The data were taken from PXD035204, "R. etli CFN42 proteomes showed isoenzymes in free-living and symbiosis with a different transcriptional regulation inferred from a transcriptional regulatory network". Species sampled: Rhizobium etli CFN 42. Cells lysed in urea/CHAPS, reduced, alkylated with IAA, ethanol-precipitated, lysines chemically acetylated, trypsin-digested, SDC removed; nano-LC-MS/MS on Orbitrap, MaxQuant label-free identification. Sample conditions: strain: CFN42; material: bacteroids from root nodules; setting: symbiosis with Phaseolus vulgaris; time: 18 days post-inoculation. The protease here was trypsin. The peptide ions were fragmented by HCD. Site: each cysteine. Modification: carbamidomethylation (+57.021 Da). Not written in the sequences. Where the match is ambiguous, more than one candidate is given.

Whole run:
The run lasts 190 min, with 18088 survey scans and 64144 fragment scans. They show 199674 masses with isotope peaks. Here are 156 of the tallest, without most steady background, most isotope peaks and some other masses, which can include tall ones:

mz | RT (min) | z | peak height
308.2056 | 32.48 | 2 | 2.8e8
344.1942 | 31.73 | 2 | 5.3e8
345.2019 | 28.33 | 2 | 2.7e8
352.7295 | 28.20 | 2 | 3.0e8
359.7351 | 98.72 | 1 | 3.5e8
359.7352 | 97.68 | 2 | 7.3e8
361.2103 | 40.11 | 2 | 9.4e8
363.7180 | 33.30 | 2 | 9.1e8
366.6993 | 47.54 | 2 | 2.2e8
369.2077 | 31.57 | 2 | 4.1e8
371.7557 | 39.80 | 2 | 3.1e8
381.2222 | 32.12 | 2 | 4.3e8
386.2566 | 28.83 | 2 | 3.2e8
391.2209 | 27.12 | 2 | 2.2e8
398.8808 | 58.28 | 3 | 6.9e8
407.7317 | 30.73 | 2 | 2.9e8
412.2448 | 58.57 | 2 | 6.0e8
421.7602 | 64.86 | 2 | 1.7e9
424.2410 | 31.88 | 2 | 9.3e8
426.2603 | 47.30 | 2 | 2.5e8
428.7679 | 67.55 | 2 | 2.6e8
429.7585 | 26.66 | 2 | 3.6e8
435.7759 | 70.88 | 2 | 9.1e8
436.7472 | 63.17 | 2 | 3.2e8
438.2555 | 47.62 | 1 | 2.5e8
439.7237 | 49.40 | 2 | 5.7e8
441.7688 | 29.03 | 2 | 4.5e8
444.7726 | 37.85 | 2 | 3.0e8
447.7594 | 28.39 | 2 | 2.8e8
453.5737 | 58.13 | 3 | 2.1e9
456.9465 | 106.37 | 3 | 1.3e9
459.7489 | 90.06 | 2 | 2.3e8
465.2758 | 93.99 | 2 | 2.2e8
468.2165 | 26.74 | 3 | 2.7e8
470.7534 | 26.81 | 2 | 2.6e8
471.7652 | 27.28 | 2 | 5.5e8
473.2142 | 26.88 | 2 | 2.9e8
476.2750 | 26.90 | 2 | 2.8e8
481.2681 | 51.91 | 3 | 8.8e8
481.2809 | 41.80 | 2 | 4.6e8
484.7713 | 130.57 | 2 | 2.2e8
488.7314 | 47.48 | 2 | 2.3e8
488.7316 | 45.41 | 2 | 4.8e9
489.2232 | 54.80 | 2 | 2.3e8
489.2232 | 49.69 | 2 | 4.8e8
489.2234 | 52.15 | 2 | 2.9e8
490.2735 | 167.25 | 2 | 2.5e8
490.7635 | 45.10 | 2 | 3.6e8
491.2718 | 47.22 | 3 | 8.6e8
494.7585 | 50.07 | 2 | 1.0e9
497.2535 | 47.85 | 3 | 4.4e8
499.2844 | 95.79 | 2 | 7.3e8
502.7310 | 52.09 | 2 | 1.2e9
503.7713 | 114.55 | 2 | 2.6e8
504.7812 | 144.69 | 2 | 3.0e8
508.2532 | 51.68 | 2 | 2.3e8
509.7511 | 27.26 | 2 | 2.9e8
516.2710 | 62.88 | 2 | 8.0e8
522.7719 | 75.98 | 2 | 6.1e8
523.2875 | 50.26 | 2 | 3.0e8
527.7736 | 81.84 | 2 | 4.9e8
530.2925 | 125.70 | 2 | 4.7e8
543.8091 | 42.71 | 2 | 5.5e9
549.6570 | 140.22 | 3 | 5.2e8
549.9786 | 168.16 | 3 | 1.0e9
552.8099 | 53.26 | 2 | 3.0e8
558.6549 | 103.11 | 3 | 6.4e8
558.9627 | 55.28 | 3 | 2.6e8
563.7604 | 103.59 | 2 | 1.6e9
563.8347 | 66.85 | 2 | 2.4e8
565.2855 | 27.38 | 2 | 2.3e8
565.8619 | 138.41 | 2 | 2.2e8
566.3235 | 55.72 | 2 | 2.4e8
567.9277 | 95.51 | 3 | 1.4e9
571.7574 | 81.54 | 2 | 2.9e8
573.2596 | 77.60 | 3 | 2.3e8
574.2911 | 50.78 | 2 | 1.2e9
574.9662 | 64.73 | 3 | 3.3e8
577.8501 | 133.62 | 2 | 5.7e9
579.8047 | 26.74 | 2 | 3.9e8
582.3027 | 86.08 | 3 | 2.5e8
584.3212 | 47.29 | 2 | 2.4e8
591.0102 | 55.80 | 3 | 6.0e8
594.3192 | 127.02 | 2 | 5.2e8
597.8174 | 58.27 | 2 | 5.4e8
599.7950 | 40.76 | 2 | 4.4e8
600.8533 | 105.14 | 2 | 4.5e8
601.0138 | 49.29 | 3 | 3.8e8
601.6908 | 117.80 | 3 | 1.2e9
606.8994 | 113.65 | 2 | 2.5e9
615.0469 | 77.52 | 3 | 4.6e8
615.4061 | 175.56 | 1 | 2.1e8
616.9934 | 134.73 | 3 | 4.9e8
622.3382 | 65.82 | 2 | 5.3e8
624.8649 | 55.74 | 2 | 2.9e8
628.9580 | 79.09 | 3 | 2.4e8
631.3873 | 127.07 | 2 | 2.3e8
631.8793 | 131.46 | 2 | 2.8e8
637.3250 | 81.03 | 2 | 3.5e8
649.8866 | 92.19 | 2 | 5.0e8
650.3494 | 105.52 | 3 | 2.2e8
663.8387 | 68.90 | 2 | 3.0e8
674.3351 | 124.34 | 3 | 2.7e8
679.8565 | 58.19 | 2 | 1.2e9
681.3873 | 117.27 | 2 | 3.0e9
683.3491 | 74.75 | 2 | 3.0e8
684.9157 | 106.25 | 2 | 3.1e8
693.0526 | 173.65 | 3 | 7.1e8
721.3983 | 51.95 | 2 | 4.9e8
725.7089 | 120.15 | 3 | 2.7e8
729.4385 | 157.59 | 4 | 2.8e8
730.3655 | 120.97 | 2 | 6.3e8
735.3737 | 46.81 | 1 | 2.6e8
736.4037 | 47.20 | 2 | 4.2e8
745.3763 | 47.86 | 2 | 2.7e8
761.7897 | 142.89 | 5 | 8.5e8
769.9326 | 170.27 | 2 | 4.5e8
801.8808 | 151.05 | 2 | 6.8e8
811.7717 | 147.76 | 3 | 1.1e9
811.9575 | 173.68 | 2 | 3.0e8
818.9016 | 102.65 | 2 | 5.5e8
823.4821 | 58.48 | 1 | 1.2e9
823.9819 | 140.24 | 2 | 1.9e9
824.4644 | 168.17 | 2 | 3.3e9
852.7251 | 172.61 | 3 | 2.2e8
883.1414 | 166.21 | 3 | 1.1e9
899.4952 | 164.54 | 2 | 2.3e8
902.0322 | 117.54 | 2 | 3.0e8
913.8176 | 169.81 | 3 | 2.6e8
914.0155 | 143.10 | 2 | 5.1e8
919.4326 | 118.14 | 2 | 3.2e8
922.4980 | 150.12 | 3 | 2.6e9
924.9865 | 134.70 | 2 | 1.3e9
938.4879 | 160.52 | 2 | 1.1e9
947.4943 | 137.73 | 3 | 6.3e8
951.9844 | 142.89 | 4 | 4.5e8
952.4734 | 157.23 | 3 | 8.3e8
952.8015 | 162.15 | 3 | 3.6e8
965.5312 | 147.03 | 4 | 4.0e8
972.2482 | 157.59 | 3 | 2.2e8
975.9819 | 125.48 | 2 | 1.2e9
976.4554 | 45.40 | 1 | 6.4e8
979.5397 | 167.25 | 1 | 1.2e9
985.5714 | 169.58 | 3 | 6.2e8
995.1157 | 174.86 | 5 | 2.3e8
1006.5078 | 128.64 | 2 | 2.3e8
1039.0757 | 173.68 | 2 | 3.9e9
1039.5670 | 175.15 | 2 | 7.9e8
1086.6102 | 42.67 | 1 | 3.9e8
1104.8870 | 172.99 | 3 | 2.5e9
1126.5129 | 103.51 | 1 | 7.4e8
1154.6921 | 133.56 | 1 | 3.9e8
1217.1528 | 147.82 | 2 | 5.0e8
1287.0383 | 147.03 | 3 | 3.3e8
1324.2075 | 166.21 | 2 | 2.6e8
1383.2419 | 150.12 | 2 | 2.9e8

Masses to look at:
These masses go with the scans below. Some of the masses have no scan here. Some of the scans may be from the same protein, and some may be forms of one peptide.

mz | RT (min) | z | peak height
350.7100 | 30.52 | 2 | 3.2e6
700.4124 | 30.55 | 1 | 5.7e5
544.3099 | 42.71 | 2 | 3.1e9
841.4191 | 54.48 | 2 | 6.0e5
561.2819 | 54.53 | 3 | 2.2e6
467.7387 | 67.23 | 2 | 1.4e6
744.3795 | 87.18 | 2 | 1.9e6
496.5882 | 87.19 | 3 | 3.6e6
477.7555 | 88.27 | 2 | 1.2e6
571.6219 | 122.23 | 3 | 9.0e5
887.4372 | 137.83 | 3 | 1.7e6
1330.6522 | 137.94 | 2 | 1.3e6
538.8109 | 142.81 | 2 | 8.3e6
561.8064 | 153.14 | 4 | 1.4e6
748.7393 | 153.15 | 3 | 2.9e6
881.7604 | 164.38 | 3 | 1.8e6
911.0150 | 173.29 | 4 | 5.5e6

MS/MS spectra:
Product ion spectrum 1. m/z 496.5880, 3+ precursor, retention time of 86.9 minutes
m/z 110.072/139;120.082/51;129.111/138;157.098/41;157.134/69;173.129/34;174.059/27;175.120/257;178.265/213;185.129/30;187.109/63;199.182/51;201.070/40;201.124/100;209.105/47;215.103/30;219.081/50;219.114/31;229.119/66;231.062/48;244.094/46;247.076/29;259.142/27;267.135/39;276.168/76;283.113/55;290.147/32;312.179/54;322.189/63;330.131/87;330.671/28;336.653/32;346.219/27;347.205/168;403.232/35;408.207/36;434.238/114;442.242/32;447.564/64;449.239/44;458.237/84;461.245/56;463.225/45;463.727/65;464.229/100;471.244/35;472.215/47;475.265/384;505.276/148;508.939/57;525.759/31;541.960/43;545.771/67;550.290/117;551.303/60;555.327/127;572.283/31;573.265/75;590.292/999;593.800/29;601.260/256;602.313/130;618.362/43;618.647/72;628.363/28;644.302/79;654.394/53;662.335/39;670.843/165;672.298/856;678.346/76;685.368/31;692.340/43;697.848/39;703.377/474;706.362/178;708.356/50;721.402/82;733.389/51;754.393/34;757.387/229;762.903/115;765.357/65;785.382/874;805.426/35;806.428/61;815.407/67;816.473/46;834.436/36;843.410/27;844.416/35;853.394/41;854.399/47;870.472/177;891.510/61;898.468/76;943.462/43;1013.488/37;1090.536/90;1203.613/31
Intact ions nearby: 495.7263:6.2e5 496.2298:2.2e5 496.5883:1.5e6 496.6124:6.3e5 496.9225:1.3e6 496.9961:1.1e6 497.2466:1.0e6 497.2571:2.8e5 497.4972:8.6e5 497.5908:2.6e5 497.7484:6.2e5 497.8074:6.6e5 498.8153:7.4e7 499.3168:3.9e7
Candidate sequences:
1. DREAEALIDQATR: 99%
Fragment assignments: y1+ at 175.120, y2+ at 276.168, y3+ at 347.205, y4+ at 475.265, y5+ at 590.292, y6+ at 703.377, b4+ at 472.215, b5+ at 601.260, b6+ at 672.298, b6++ at 336.653, b7+ at 785.382, b8+ at 898.468, b9+ at 1013.488, y2-NH3+ at 259.142, y4-NH3+ at 458.237, y5-H2O+ at 572.283, y5-NH3+ at 573.265, y6-H2O+ at 685.368, y8-NH3+ at 870.472, y12-NH3++ at 678.346, a6+ at 644.302, a7+ at 757.387, internal AL-CO at 157.134, internal AL at 185.129, internal ID-CO at 201.124, internal ID at 229.119, internal DQ at 244.094, internal EAE at 330.131
Apparently also in the isolation window: MDDVLAHLFQHQTHHR, charge 4, m/z 497.00; its peaks: b2+ at 247.076, y2+ at 312.179, y3+ at 449.239, y4+ at 550.290, y6+ at 815.407, y7+ at 943.462, y8+ at 1090.536, y9+ at 1203.613

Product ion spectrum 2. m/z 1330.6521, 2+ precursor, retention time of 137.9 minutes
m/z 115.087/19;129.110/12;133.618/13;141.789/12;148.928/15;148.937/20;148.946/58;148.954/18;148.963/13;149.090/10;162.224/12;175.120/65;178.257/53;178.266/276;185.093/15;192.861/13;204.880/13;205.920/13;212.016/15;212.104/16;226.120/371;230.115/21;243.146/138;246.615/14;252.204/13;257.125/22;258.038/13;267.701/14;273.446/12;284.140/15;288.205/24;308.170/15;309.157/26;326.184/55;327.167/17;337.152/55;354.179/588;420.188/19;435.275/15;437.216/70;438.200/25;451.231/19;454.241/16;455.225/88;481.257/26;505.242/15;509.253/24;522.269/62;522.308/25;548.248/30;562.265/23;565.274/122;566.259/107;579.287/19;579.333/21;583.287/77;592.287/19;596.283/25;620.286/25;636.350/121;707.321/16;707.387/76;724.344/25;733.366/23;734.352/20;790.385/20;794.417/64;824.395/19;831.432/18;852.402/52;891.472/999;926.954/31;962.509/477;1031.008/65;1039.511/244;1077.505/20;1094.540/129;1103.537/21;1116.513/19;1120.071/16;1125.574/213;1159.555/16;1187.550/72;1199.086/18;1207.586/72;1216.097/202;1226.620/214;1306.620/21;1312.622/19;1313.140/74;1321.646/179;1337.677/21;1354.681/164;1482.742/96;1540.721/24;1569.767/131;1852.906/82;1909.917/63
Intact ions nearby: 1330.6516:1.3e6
Candidate sequences:
1. QTPQQPAGPWSQQTYAPSAGGSFLR: 99%
Fragment assignments: y1+ at 175.120, y2+ at 288.205, y3+ at 435.275, y4+ at 522.308, y5+ at 579.333, y6+ at 636.350, y7+ at 707.387, y8+ at 794.417, y9+ at 891.472, y10+ at 962.509, y11+ at 1125.574, y12+ at 1226.620, y13+ at 1354.681, y14+ at 1482.742, y15+ at 1569.767, y17+ at 1852.906, y17++ at 926.954, y18+ at 1909.917, y20++ at 1039.511, y21++ at 1103.537, y23++ at 1216.097, b2+ at 230.115, b3+ at 327.167, b4+ at 455.225, b5+ at 583.287, b12+ at 1306.620, y20-NH3++ at 1031.008, y21-H2O++ at 1094.540, y23-NH3++ at 1207.586, b2-H2O+ at 212.104, b3-H2O+ at 309.157, b4-H2O+ at 437.216, b4-NH3+ at 438.200, b5-H2O+ at 565.274, b5-NH3+ at 566.259, b7-H2O+ at 733.366, b7-NH3+ at 734.352, b8-H2O+ at 790.385, parent-H2O++ at 1321.646, internal PS at 185.093, internal PQ at 226.120, internal QQ at 257.125, internal PW at 284.140, internal PQQ at 354.179, internal PQQP at 451.231, internal PAGPW at 509.253, internal PQQPA at 522.269, internal PQQPAG at 579.287, internal PAGPWS at 596.283

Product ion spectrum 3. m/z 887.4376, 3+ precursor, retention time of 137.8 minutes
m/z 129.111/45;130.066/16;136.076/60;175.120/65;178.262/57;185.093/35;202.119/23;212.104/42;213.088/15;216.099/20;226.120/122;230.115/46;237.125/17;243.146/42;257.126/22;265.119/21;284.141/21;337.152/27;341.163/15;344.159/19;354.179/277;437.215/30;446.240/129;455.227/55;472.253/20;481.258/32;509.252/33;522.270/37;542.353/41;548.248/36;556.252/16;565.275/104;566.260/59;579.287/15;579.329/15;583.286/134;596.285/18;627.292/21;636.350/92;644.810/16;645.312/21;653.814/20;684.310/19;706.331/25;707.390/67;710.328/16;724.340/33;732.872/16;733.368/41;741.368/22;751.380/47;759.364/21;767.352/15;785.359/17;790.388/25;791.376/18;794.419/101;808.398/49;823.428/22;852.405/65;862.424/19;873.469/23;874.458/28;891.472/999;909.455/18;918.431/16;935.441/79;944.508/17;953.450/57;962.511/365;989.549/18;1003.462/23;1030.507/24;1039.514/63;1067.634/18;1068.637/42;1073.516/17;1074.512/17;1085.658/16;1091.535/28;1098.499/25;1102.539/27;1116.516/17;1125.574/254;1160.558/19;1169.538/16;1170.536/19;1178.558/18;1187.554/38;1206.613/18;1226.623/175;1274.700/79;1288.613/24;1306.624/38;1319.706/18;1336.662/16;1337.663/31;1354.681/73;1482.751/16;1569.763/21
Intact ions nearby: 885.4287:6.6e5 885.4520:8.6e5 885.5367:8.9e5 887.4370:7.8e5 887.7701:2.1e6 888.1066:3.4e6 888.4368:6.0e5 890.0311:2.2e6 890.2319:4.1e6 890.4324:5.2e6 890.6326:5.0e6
Same neutral mass as scan 2, at another charge and at about the same time. Shared peaks include that scan's y9+, y10+, y11+, y12+, y13+, y14+, y15+ and y20++.
Candidate sequences:
1. QTPQQPAGPWSQQTYAPSAGGSFLR: 99%
Fragment assignments: y1+ at 175.120, y5+ at 579.329, y6+ at 636.350, y7+ at 707.390, y8+ at 794.419, y9+ at 891.472, y9++ at 446.240, y10+ at 962.511, y11+ at 1125.574, y12+ at 1226.623, y13+ at 1354.681, y14+ at 1482.751, y15+ at 1569.763, y20++ at 1039.514, b2+ at 230.115, b4+ at 455.227, b5+ at 583.286, b7+ at 751.380, b8+ at 808.398, b10+ at 1091.535, b11+ at 1178.558, b12+ at 1306.624, y9-H2O+ at 873.469, y10-H2O+ at 944.508, y13-H2O+ at 1336.662, y13-NH3+ at 1337.663, y14-H2O++ at 732.872, y20-H2O++ at 1030.507, b2-H2O+ at 212.104, b2-NH3+ at 213.088, b4-H2O+ at 437.215, b5-H2O+ at 565.275, b5-NH3+ at 566.260, b7-H2O+ at 733.368, b8-H2O+ at 790.388, b8-NH3+ at 791.376, b10-H2O+ at 1073.516, b10-NH3+ at 1074.512, b11-H2O+ at 1160.558, b12-H2O+ at 1288.613, a2+ at 202.119, internal PS at 185.093, internal SQ at 216.099, internal PQ at 226.120, internal TY-CO at 237.125, internal QQ at 257.126, internal TY at 265.119, internal PW at 284.141, internal GPW at 341.163, internal SQQ at 344.159, internal PQQ at 354.179, internal PAGPW at 509.252, internal PQQPA at 522.270, internal PAGPWS at 596.285, internal PWSQQ at 627.292, Imm-Y at 136.076

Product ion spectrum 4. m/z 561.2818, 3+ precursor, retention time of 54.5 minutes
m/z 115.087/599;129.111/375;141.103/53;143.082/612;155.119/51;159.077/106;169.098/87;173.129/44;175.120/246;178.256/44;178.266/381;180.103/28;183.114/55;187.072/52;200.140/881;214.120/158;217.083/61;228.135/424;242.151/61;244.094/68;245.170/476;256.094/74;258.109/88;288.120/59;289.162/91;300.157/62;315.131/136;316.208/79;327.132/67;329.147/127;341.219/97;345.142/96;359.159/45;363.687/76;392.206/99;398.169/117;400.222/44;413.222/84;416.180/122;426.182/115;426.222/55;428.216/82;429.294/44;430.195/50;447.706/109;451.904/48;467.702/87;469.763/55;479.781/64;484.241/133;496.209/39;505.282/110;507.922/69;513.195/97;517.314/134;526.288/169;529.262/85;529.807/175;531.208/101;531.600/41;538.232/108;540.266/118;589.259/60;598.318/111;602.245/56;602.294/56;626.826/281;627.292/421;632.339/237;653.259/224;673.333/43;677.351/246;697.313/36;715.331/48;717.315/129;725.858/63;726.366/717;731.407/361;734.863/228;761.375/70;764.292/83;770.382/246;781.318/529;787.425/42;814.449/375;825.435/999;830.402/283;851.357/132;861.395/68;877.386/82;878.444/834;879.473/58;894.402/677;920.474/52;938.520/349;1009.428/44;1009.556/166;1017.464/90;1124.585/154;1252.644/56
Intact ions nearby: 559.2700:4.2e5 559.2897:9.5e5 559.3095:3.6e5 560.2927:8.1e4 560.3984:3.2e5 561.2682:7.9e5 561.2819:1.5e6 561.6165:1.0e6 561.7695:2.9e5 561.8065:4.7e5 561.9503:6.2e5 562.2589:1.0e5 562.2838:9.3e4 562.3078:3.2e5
Candidate sequences:
1. AAADTGADAIVVSNHGGR: 99%
Fragment assignments: y1+ at 175.120, y3+ at 289.162, y4+ at 426.222, y5+ at 540.266, y6+ at 627.292, y7+ at 726.366, y7++ at 363.687, y8+ at 825.435, y8++ at 413.222, y9+ at 938.520, y9++ at 469.763, y10+ at 1009.556, y10++ at 505.282, y11+ at 1124.585, y12++ at 598.318, y13+ at 1252.644, y13++ at 626.826, y14++ at 677.351, y15++ at 734.863, y16++ at 770.382, b2+ at 143.082, b3+ at 214.120, b4+ at 329.147, b5+ at 430.195, b16++ at 725.858, y16-H2O++ at 761.375, a2+ at 115.087, internal GAD at 244.094, internal AAD at 258.109, internal ADT at 288.120, internal DAI at 300.157, internal GADA at 315.131, internal ADTG at 345.142, internal AADT at 359.159, internal VVSN at 400.222

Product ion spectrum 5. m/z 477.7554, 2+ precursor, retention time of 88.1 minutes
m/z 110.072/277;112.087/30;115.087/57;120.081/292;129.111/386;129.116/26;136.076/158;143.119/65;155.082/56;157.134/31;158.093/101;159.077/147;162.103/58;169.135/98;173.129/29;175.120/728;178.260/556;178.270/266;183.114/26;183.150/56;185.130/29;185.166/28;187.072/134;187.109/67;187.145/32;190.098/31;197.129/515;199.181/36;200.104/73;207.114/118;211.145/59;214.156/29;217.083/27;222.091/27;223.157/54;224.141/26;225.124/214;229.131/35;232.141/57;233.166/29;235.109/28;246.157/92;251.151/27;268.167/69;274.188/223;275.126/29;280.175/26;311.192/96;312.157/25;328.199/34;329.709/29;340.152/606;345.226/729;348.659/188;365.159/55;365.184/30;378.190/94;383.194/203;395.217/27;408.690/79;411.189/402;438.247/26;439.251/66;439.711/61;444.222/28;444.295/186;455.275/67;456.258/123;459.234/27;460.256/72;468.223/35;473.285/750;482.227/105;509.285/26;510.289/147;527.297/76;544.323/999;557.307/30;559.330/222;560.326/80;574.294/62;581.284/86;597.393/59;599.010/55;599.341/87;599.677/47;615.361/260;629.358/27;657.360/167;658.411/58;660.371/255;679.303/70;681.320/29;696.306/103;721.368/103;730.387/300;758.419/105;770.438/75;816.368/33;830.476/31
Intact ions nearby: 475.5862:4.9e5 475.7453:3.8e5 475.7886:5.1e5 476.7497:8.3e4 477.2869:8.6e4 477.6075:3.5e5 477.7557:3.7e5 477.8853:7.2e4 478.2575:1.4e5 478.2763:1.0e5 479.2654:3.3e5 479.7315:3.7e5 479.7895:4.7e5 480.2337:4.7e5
Candidate sequences: unassigned

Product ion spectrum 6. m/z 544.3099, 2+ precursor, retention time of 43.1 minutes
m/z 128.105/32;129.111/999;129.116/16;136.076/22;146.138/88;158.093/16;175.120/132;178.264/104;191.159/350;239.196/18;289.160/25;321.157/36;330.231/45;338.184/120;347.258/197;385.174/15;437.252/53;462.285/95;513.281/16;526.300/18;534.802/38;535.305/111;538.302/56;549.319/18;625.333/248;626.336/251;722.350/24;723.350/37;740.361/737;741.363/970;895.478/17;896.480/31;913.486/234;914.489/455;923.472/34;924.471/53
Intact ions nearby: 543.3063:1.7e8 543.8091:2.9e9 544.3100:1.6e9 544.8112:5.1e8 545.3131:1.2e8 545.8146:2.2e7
Candidate sequences: unidentified

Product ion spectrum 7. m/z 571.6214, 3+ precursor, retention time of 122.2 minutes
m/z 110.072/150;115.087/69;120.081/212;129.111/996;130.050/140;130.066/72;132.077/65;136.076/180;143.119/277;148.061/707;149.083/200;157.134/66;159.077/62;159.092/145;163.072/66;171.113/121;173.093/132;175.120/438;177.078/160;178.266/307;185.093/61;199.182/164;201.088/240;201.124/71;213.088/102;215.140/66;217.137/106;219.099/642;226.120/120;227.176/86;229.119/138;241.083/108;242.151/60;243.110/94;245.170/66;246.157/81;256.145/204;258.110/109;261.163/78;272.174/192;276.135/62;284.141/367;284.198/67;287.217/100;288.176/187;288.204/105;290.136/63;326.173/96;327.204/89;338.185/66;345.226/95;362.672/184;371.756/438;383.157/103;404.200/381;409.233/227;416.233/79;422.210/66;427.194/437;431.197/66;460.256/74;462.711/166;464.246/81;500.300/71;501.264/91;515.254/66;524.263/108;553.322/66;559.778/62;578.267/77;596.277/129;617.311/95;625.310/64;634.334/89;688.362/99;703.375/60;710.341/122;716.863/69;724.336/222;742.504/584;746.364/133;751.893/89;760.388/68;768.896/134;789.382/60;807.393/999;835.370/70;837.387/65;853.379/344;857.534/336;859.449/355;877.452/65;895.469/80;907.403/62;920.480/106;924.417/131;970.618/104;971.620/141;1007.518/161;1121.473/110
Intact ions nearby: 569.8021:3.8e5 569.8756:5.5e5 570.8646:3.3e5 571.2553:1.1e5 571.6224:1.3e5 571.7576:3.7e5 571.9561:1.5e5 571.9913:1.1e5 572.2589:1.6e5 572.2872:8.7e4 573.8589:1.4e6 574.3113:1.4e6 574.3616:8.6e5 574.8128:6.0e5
Candidate sequences: no peptide assigned

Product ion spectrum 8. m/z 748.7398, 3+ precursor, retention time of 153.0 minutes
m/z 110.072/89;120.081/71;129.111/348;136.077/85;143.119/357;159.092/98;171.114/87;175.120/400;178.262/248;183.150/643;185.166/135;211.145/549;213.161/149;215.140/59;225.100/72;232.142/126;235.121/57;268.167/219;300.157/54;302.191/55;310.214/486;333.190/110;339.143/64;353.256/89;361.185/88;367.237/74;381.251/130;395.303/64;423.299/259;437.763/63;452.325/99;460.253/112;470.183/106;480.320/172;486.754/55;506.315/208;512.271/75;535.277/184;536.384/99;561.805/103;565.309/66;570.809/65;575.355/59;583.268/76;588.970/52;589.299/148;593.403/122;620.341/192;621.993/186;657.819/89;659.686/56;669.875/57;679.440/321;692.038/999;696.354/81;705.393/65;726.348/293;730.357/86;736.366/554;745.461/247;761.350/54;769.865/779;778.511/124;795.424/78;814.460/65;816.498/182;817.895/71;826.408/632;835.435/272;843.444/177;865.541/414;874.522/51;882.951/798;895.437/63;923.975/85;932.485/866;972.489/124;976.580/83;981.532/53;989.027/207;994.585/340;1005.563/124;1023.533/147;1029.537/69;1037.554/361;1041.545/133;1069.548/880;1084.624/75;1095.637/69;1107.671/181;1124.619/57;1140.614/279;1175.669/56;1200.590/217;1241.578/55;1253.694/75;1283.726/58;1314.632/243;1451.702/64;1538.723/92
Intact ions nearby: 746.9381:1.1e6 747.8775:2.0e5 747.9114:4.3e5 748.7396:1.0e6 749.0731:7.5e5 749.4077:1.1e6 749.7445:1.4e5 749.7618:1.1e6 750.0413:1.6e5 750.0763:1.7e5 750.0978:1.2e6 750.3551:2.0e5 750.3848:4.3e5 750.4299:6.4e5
Candidate sequences:
1. GLPIVLISHNMPHVFEVADR: 99%
Fragment assignments: y1+ at 175.120, y3+ at 361.185, y4+ at 460.253, y5+ at 589.299, y6+ at 736.366, y7+ at 835.435, y8+ at 972.489, y8++ at 486.754, y9+ at 1069.548, y9++ at 535.277, y10+ at 1200.590, y11+ at 1314.632, y11++ at 657.819, y12+ at 1451.702, y12++ at 726.348, y13+ at 1538.723, y13++ at 769.865, y14++ at 826.408, y15++ at 882.951, y16++ at 932.485, y17++ at 989.027, y17+++ at 659.686, y18++ at 1037.554, y18+++ at 692.038, b2+ at 171.114, b3+ at 268.167, b4+ at 381.251, b5+ at 480.320, b6+ at 593.403, b11+ at 1175.669, b13++ at 705.393, y13-NH3++ at 761.350, y14-NH3++ at 817.895, y16-NH3++ at 923.975, a2+ at 143.119, a4+ at 353.256, a5+ at 452.325, internal LP-CO at 183.150, internal IV-CO at 185.166, internal LP at 211.145, internal IV at 213.161, internal SH at 225.100, internal PH at 235.121, internal EVA at 300.157, internal PIV at 310.214, internal SHN at 339.143, internal LPIV at 423.299, internal SHNM at 470.183, internal PIVLI at 536.384, Imm-H at 110.072, Imm-F at 120.081
Apparently also in the isolation window: AFGHRPEVMESWAGLLSSIR, charge 3, m/z 748.39; its peaks: y5+ at 575.355, y7+ at 745.461, y8+ at 816.498, b11+ at 1241.578

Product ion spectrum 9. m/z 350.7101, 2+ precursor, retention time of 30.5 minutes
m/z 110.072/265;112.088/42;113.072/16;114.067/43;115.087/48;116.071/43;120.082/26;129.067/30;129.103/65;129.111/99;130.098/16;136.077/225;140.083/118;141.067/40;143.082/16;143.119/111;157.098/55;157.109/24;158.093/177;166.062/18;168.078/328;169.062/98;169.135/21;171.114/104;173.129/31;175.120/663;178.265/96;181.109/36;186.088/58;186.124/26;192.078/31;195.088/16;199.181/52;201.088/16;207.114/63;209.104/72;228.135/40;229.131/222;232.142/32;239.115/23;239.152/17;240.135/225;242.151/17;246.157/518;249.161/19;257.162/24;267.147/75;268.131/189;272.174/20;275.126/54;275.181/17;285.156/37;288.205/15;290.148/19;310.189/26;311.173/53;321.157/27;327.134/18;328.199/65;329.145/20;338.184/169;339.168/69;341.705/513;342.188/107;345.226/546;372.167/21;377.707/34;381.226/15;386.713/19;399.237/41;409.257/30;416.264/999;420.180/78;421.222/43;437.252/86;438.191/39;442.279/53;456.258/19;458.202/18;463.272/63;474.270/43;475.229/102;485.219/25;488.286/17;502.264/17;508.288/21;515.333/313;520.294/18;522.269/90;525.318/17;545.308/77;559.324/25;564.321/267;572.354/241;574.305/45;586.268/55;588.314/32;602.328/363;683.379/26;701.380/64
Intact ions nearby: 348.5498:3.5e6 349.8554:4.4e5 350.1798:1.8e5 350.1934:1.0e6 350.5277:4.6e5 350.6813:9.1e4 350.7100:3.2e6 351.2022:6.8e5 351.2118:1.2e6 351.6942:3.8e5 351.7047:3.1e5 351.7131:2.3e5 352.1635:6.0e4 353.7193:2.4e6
Candidate sequences:
1. QGVAVAR: 99%
Fragment assignments: y1+ at 175.120, y2+ at 246.157, y3+ at 345.226, y4+ at 416.264, y5+ at 515.333, y6+ at 572.354, b2+ at 186.088, b3+ at 285.156, y1-H2O+ at 157.109, y2-NH3+ at 229.131, y3-NH3+ at 328.199, y4-NH3+ at 399.237, b2-H2O+ at 168.078, b2-NH3+ at 169.062, b3-H2O+ at 267.147, b3-NH3+ at 268.131, b4-H2O+ at 338.184, b4-NH3+ at 339.168, b5-H2O+ at 437.252, b6-H2O+ at 508.288, a2+ at 158.093, a3+ at 257.162, parent-H2O++ at 341.705, internal GV-CO at 129.103, internal VA-CO at 143.119, internal GV at 157.098, internal VA at 171.114, internal GVA at 228.135, internal AVA at 242.151, Imm-R-NH3 at 112.088

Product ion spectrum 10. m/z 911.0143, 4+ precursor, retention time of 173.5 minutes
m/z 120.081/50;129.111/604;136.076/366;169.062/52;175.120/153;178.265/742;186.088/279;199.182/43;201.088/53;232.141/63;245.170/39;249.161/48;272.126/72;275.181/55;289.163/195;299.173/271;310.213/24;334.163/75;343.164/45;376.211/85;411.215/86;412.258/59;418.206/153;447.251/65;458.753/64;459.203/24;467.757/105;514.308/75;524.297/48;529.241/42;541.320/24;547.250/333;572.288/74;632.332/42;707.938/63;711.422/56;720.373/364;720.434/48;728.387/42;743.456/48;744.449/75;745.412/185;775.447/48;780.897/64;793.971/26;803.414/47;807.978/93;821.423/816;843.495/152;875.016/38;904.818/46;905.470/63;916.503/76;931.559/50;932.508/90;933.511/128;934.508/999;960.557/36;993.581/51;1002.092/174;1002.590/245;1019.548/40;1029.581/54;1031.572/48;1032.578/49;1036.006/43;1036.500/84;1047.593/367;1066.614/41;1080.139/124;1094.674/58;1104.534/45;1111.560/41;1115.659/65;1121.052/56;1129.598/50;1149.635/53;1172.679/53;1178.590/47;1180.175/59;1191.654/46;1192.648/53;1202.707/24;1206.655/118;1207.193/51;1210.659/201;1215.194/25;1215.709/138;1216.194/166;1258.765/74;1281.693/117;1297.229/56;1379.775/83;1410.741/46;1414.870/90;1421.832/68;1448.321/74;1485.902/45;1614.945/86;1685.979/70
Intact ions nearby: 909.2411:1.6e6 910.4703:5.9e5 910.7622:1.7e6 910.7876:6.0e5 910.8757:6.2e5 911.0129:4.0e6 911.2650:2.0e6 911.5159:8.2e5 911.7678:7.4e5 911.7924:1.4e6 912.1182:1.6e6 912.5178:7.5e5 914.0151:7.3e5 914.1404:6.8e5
Candidate sequences: no peptide assigned

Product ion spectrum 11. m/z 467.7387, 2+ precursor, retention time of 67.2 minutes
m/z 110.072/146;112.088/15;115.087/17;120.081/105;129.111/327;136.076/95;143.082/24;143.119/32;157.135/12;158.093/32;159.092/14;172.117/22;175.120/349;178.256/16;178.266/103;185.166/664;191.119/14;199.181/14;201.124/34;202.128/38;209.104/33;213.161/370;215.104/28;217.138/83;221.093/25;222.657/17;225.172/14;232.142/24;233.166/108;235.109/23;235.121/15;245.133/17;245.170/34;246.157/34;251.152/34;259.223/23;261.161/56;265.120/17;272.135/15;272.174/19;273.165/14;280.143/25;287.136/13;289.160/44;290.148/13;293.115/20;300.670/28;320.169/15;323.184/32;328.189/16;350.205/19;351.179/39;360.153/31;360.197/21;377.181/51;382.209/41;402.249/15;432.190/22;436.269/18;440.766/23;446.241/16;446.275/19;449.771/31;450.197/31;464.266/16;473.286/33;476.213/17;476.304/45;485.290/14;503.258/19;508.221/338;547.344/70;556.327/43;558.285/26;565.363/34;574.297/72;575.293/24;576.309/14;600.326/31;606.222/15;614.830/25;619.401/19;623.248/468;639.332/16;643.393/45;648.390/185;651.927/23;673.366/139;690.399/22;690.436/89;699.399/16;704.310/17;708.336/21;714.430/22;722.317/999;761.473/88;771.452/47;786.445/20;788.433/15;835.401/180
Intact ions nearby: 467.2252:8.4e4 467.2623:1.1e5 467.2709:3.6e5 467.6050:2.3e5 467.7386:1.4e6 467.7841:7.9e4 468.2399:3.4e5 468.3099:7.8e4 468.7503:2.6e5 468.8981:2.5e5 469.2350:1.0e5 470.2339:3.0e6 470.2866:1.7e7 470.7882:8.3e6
Candidate sequences:
1. VLVDMSDR: 99%
Fragment assignments: y1+ at 175.120, y2+ at 290.148, y3+ at 377.181, y4+ at 508.221, y5+ at 623.248, y6+ at 722.317, y7+ at 835.401, b2+ at 213.161, y1-NH3+ at 158.093, y2-H2O+ at 272.135, y3-NH3+ at 360.153, y5-NH3+ at 606.222, y6-H2O+ at 704.310, a2+ at 185.166, internal VD at 215.104, internal LVD at 328.189, Imm-R-NH3 at 112.088

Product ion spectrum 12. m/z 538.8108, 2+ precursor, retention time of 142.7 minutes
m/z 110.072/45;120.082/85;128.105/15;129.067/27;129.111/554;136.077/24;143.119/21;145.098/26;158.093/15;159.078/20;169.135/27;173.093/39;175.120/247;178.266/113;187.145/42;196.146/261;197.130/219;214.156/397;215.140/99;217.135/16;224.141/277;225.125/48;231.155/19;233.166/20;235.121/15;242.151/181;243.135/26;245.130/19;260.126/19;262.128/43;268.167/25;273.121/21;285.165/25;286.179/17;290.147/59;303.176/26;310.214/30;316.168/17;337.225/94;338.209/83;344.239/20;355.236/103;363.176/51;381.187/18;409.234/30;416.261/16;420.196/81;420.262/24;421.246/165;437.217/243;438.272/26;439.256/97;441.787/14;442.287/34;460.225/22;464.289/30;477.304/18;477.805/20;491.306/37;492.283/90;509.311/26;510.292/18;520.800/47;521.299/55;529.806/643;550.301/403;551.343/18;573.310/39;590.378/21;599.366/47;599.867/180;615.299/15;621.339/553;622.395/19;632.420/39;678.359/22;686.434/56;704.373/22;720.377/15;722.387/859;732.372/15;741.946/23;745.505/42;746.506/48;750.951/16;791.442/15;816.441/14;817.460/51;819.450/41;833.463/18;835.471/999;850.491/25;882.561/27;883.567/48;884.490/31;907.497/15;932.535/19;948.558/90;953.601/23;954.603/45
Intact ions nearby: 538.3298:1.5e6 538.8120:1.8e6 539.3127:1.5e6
Candidate sequences:
1. QLLTALFDR: 99%
Fragment assignments: y1+ at 175.120, y2+ at 290.147, y3+ at 437.217, y4+ at 550.301, y5+ at 621.339, y6+ at 722.387, y7+ at 835.471, y8+ at 948.558, b2+ at 242.151, b3+ at 355.236, y1-NH3+ at 158.093, y2-NH3+ at 273.121, y6-H2O+ at 704.373, y7-H2O+ at 817.460, y7-H2O++ at 409.234, b2-H2O+ at 224.141, b2-NH3+ at 225.125, b3-H2O+ at 337.225, b3-NH3+ at 338.209, b4-H2O+ at 438.272, b4-NH3+ at 439.256, b5-H2O+ at 509.311, b5-NH3+ at 510.292, b6-H2O+ at 622.395, b8-H2O+ at 884.490, a2+ at 214.156, parent-H2O++ at 529.806, internal TA-CO at 145.098, internal TA at 173.093, internal LT-CO at 187.145, internal LT-H2O at 197.130, internal LT at 215.140, internal LTA-H2O at 268.167, internal LTA at 286.179, Imm-F at 120.082

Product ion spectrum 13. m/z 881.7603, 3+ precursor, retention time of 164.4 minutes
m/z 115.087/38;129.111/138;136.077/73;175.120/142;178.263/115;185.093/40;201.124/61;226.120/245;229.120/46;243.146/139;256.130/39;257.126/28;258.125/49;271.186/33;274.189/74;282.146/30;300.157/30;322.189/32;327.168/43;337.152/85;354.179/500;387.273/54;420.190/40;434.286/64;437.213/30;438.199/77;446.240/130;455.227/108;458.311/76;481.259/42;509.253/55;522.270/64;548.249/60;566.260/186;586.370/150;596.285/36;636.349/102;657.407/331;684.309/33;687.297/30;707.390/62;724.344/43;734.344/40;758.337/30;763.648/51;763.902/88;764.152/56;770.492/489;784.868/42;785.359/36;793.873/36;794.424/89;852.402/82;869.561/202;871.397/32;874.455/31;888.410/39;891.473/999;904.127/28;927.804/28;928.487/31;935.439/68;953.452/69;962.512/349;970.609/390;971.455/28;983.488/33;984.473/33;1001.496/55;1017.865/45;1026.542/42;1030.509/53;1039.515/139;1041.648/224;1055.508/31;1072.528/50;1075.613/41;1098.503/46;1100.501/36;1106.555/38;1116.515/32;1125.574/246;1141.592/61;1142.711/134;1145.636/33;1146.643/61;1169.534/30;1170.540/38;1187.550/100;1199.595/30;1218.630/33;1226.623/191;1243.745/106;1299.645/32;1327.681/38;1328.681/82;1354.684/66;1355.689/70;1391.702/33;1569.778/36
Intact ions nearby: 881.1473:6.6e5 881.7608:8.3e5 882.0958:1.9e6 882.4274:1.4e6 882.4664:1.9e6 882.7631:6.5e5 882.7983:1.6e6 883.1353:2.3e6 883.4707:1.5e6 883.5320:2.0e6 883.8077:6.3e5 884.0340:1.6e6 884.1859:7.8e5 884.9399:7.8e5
Relative to scan 2, the neutral mass is about 17.03 Da lighter. Shared peaks include that scan's y8+, y9+, y10+, y11+, y12+, y13+, y15+ and y20++. Shifted by that mass: scan 2's b4+ to 438.199, b5+ to 566.260.
Candidate sequences:
1. [Gln->pyro-Glu]-QTPQQPAGPWSQQTYAPSAGGSFLR: 99%
Fragment assignments: y1+ at 175.120, y6+ at 636.349, y7+ at 707.390, y8+ at 794.424, y9+ at 891.473, y9++ at 446.240, y10+ at 962.512, y11+ at 1125.574, y12+ at 1226.623, y13+ at 1354.684, y15+ at 1569.778, y20++ at 1039.515, b4+ at 438.199, b5+ at 566.260, b7+ at 734.344, y20-H2O++ at 1030.509, b4-H2O+ at 420.190, b5-H2O+ at 548.249, b9-NH3+ at 871.397, a2+ at 185.093, a3+ at 282.146, internal PAG at 226.120, internal APS at 256.130, internal TPQ at 327.168, internal PQQ at 354.179, internal TPQQ at 455.227, internal PAGPW at 509.253, internal PQQPA at 522.270, internal PAGPWS at 596.285, Imm-Y at 136.077, y13+ isotope at 1355.689

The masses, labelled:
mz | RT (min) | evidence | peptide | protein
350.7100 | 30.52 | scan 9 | QGVAVAR | frcA
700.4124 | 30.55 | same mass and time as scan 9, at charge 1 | QGVAVAR | frcA
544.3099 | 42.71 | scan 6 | unassigned | -
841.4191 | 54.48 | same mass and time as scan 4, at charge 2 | AAADTGADAIVVSNHGGR | lldD3
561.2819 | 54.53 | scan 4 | AAADTGADAIVVSNHGGR | lldD3
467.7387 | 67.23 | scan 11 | VLVDMSDR | lldD3
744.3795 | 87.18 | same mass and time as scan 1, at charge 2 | DREAEALIDQATR | Hypothetical conserved protein (Q2K5P9)
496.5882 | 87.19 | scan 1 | DREAEALIDQATR | Hypothetical conserved protein (Q2K5P9)
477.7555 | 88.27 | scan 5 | unassigned | -
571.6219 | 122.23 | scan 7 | unassigned | -
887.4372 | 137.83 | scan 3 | QTPQQPAGPWSQQTYAPSAGGSFLR | Hypothetical conserved protein (Q2K5P9)
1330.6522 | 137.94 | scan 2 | QTPQQPAGPWSQQTYAPSAGGSFLR | Hypothetical conserved protein (Q2K5P9)
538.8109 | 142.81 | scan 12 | QLLTALFDR | Hypothetical conserved protein (Q2K5P9)
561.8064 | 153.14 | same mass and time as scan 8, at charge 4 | GLPIVLISHNMPHVFEVADR | frcA
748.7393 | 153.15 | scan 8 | GLPIVLISHNMPHVFEVADR | frcA
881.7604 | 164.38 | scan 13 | [Gln->pyro-Glu]-QTPQQPAGPWSQQTYAPSAGGSFLR | Hypothetical conserved protein (Q2K5P9)
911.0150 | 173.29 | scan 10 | unassigned | -

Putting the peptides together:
- Scans 1, 2, 3, 12 and 13: 3 peptides of Hypothetical conserved protein (RHE_CH03070, Q2K5P9). These scans cover residues 7-15, 25-37 and 129-153 of its 253 residues.
- Scans 4 and 11: 2 peptides of L-lactate dehydrogenase (Cytochrome) protein (lldD3, Q2K5I9). These scans cover residues 52-59 and 262-279 of its 380 residues.
- Scans 8 and 9: 2 peptides of Fructose ABC transporter, ATP-binding protein (frcA, Q2KCZ8). These scans cover residues 158-164 and 201-220 of its 260 residues.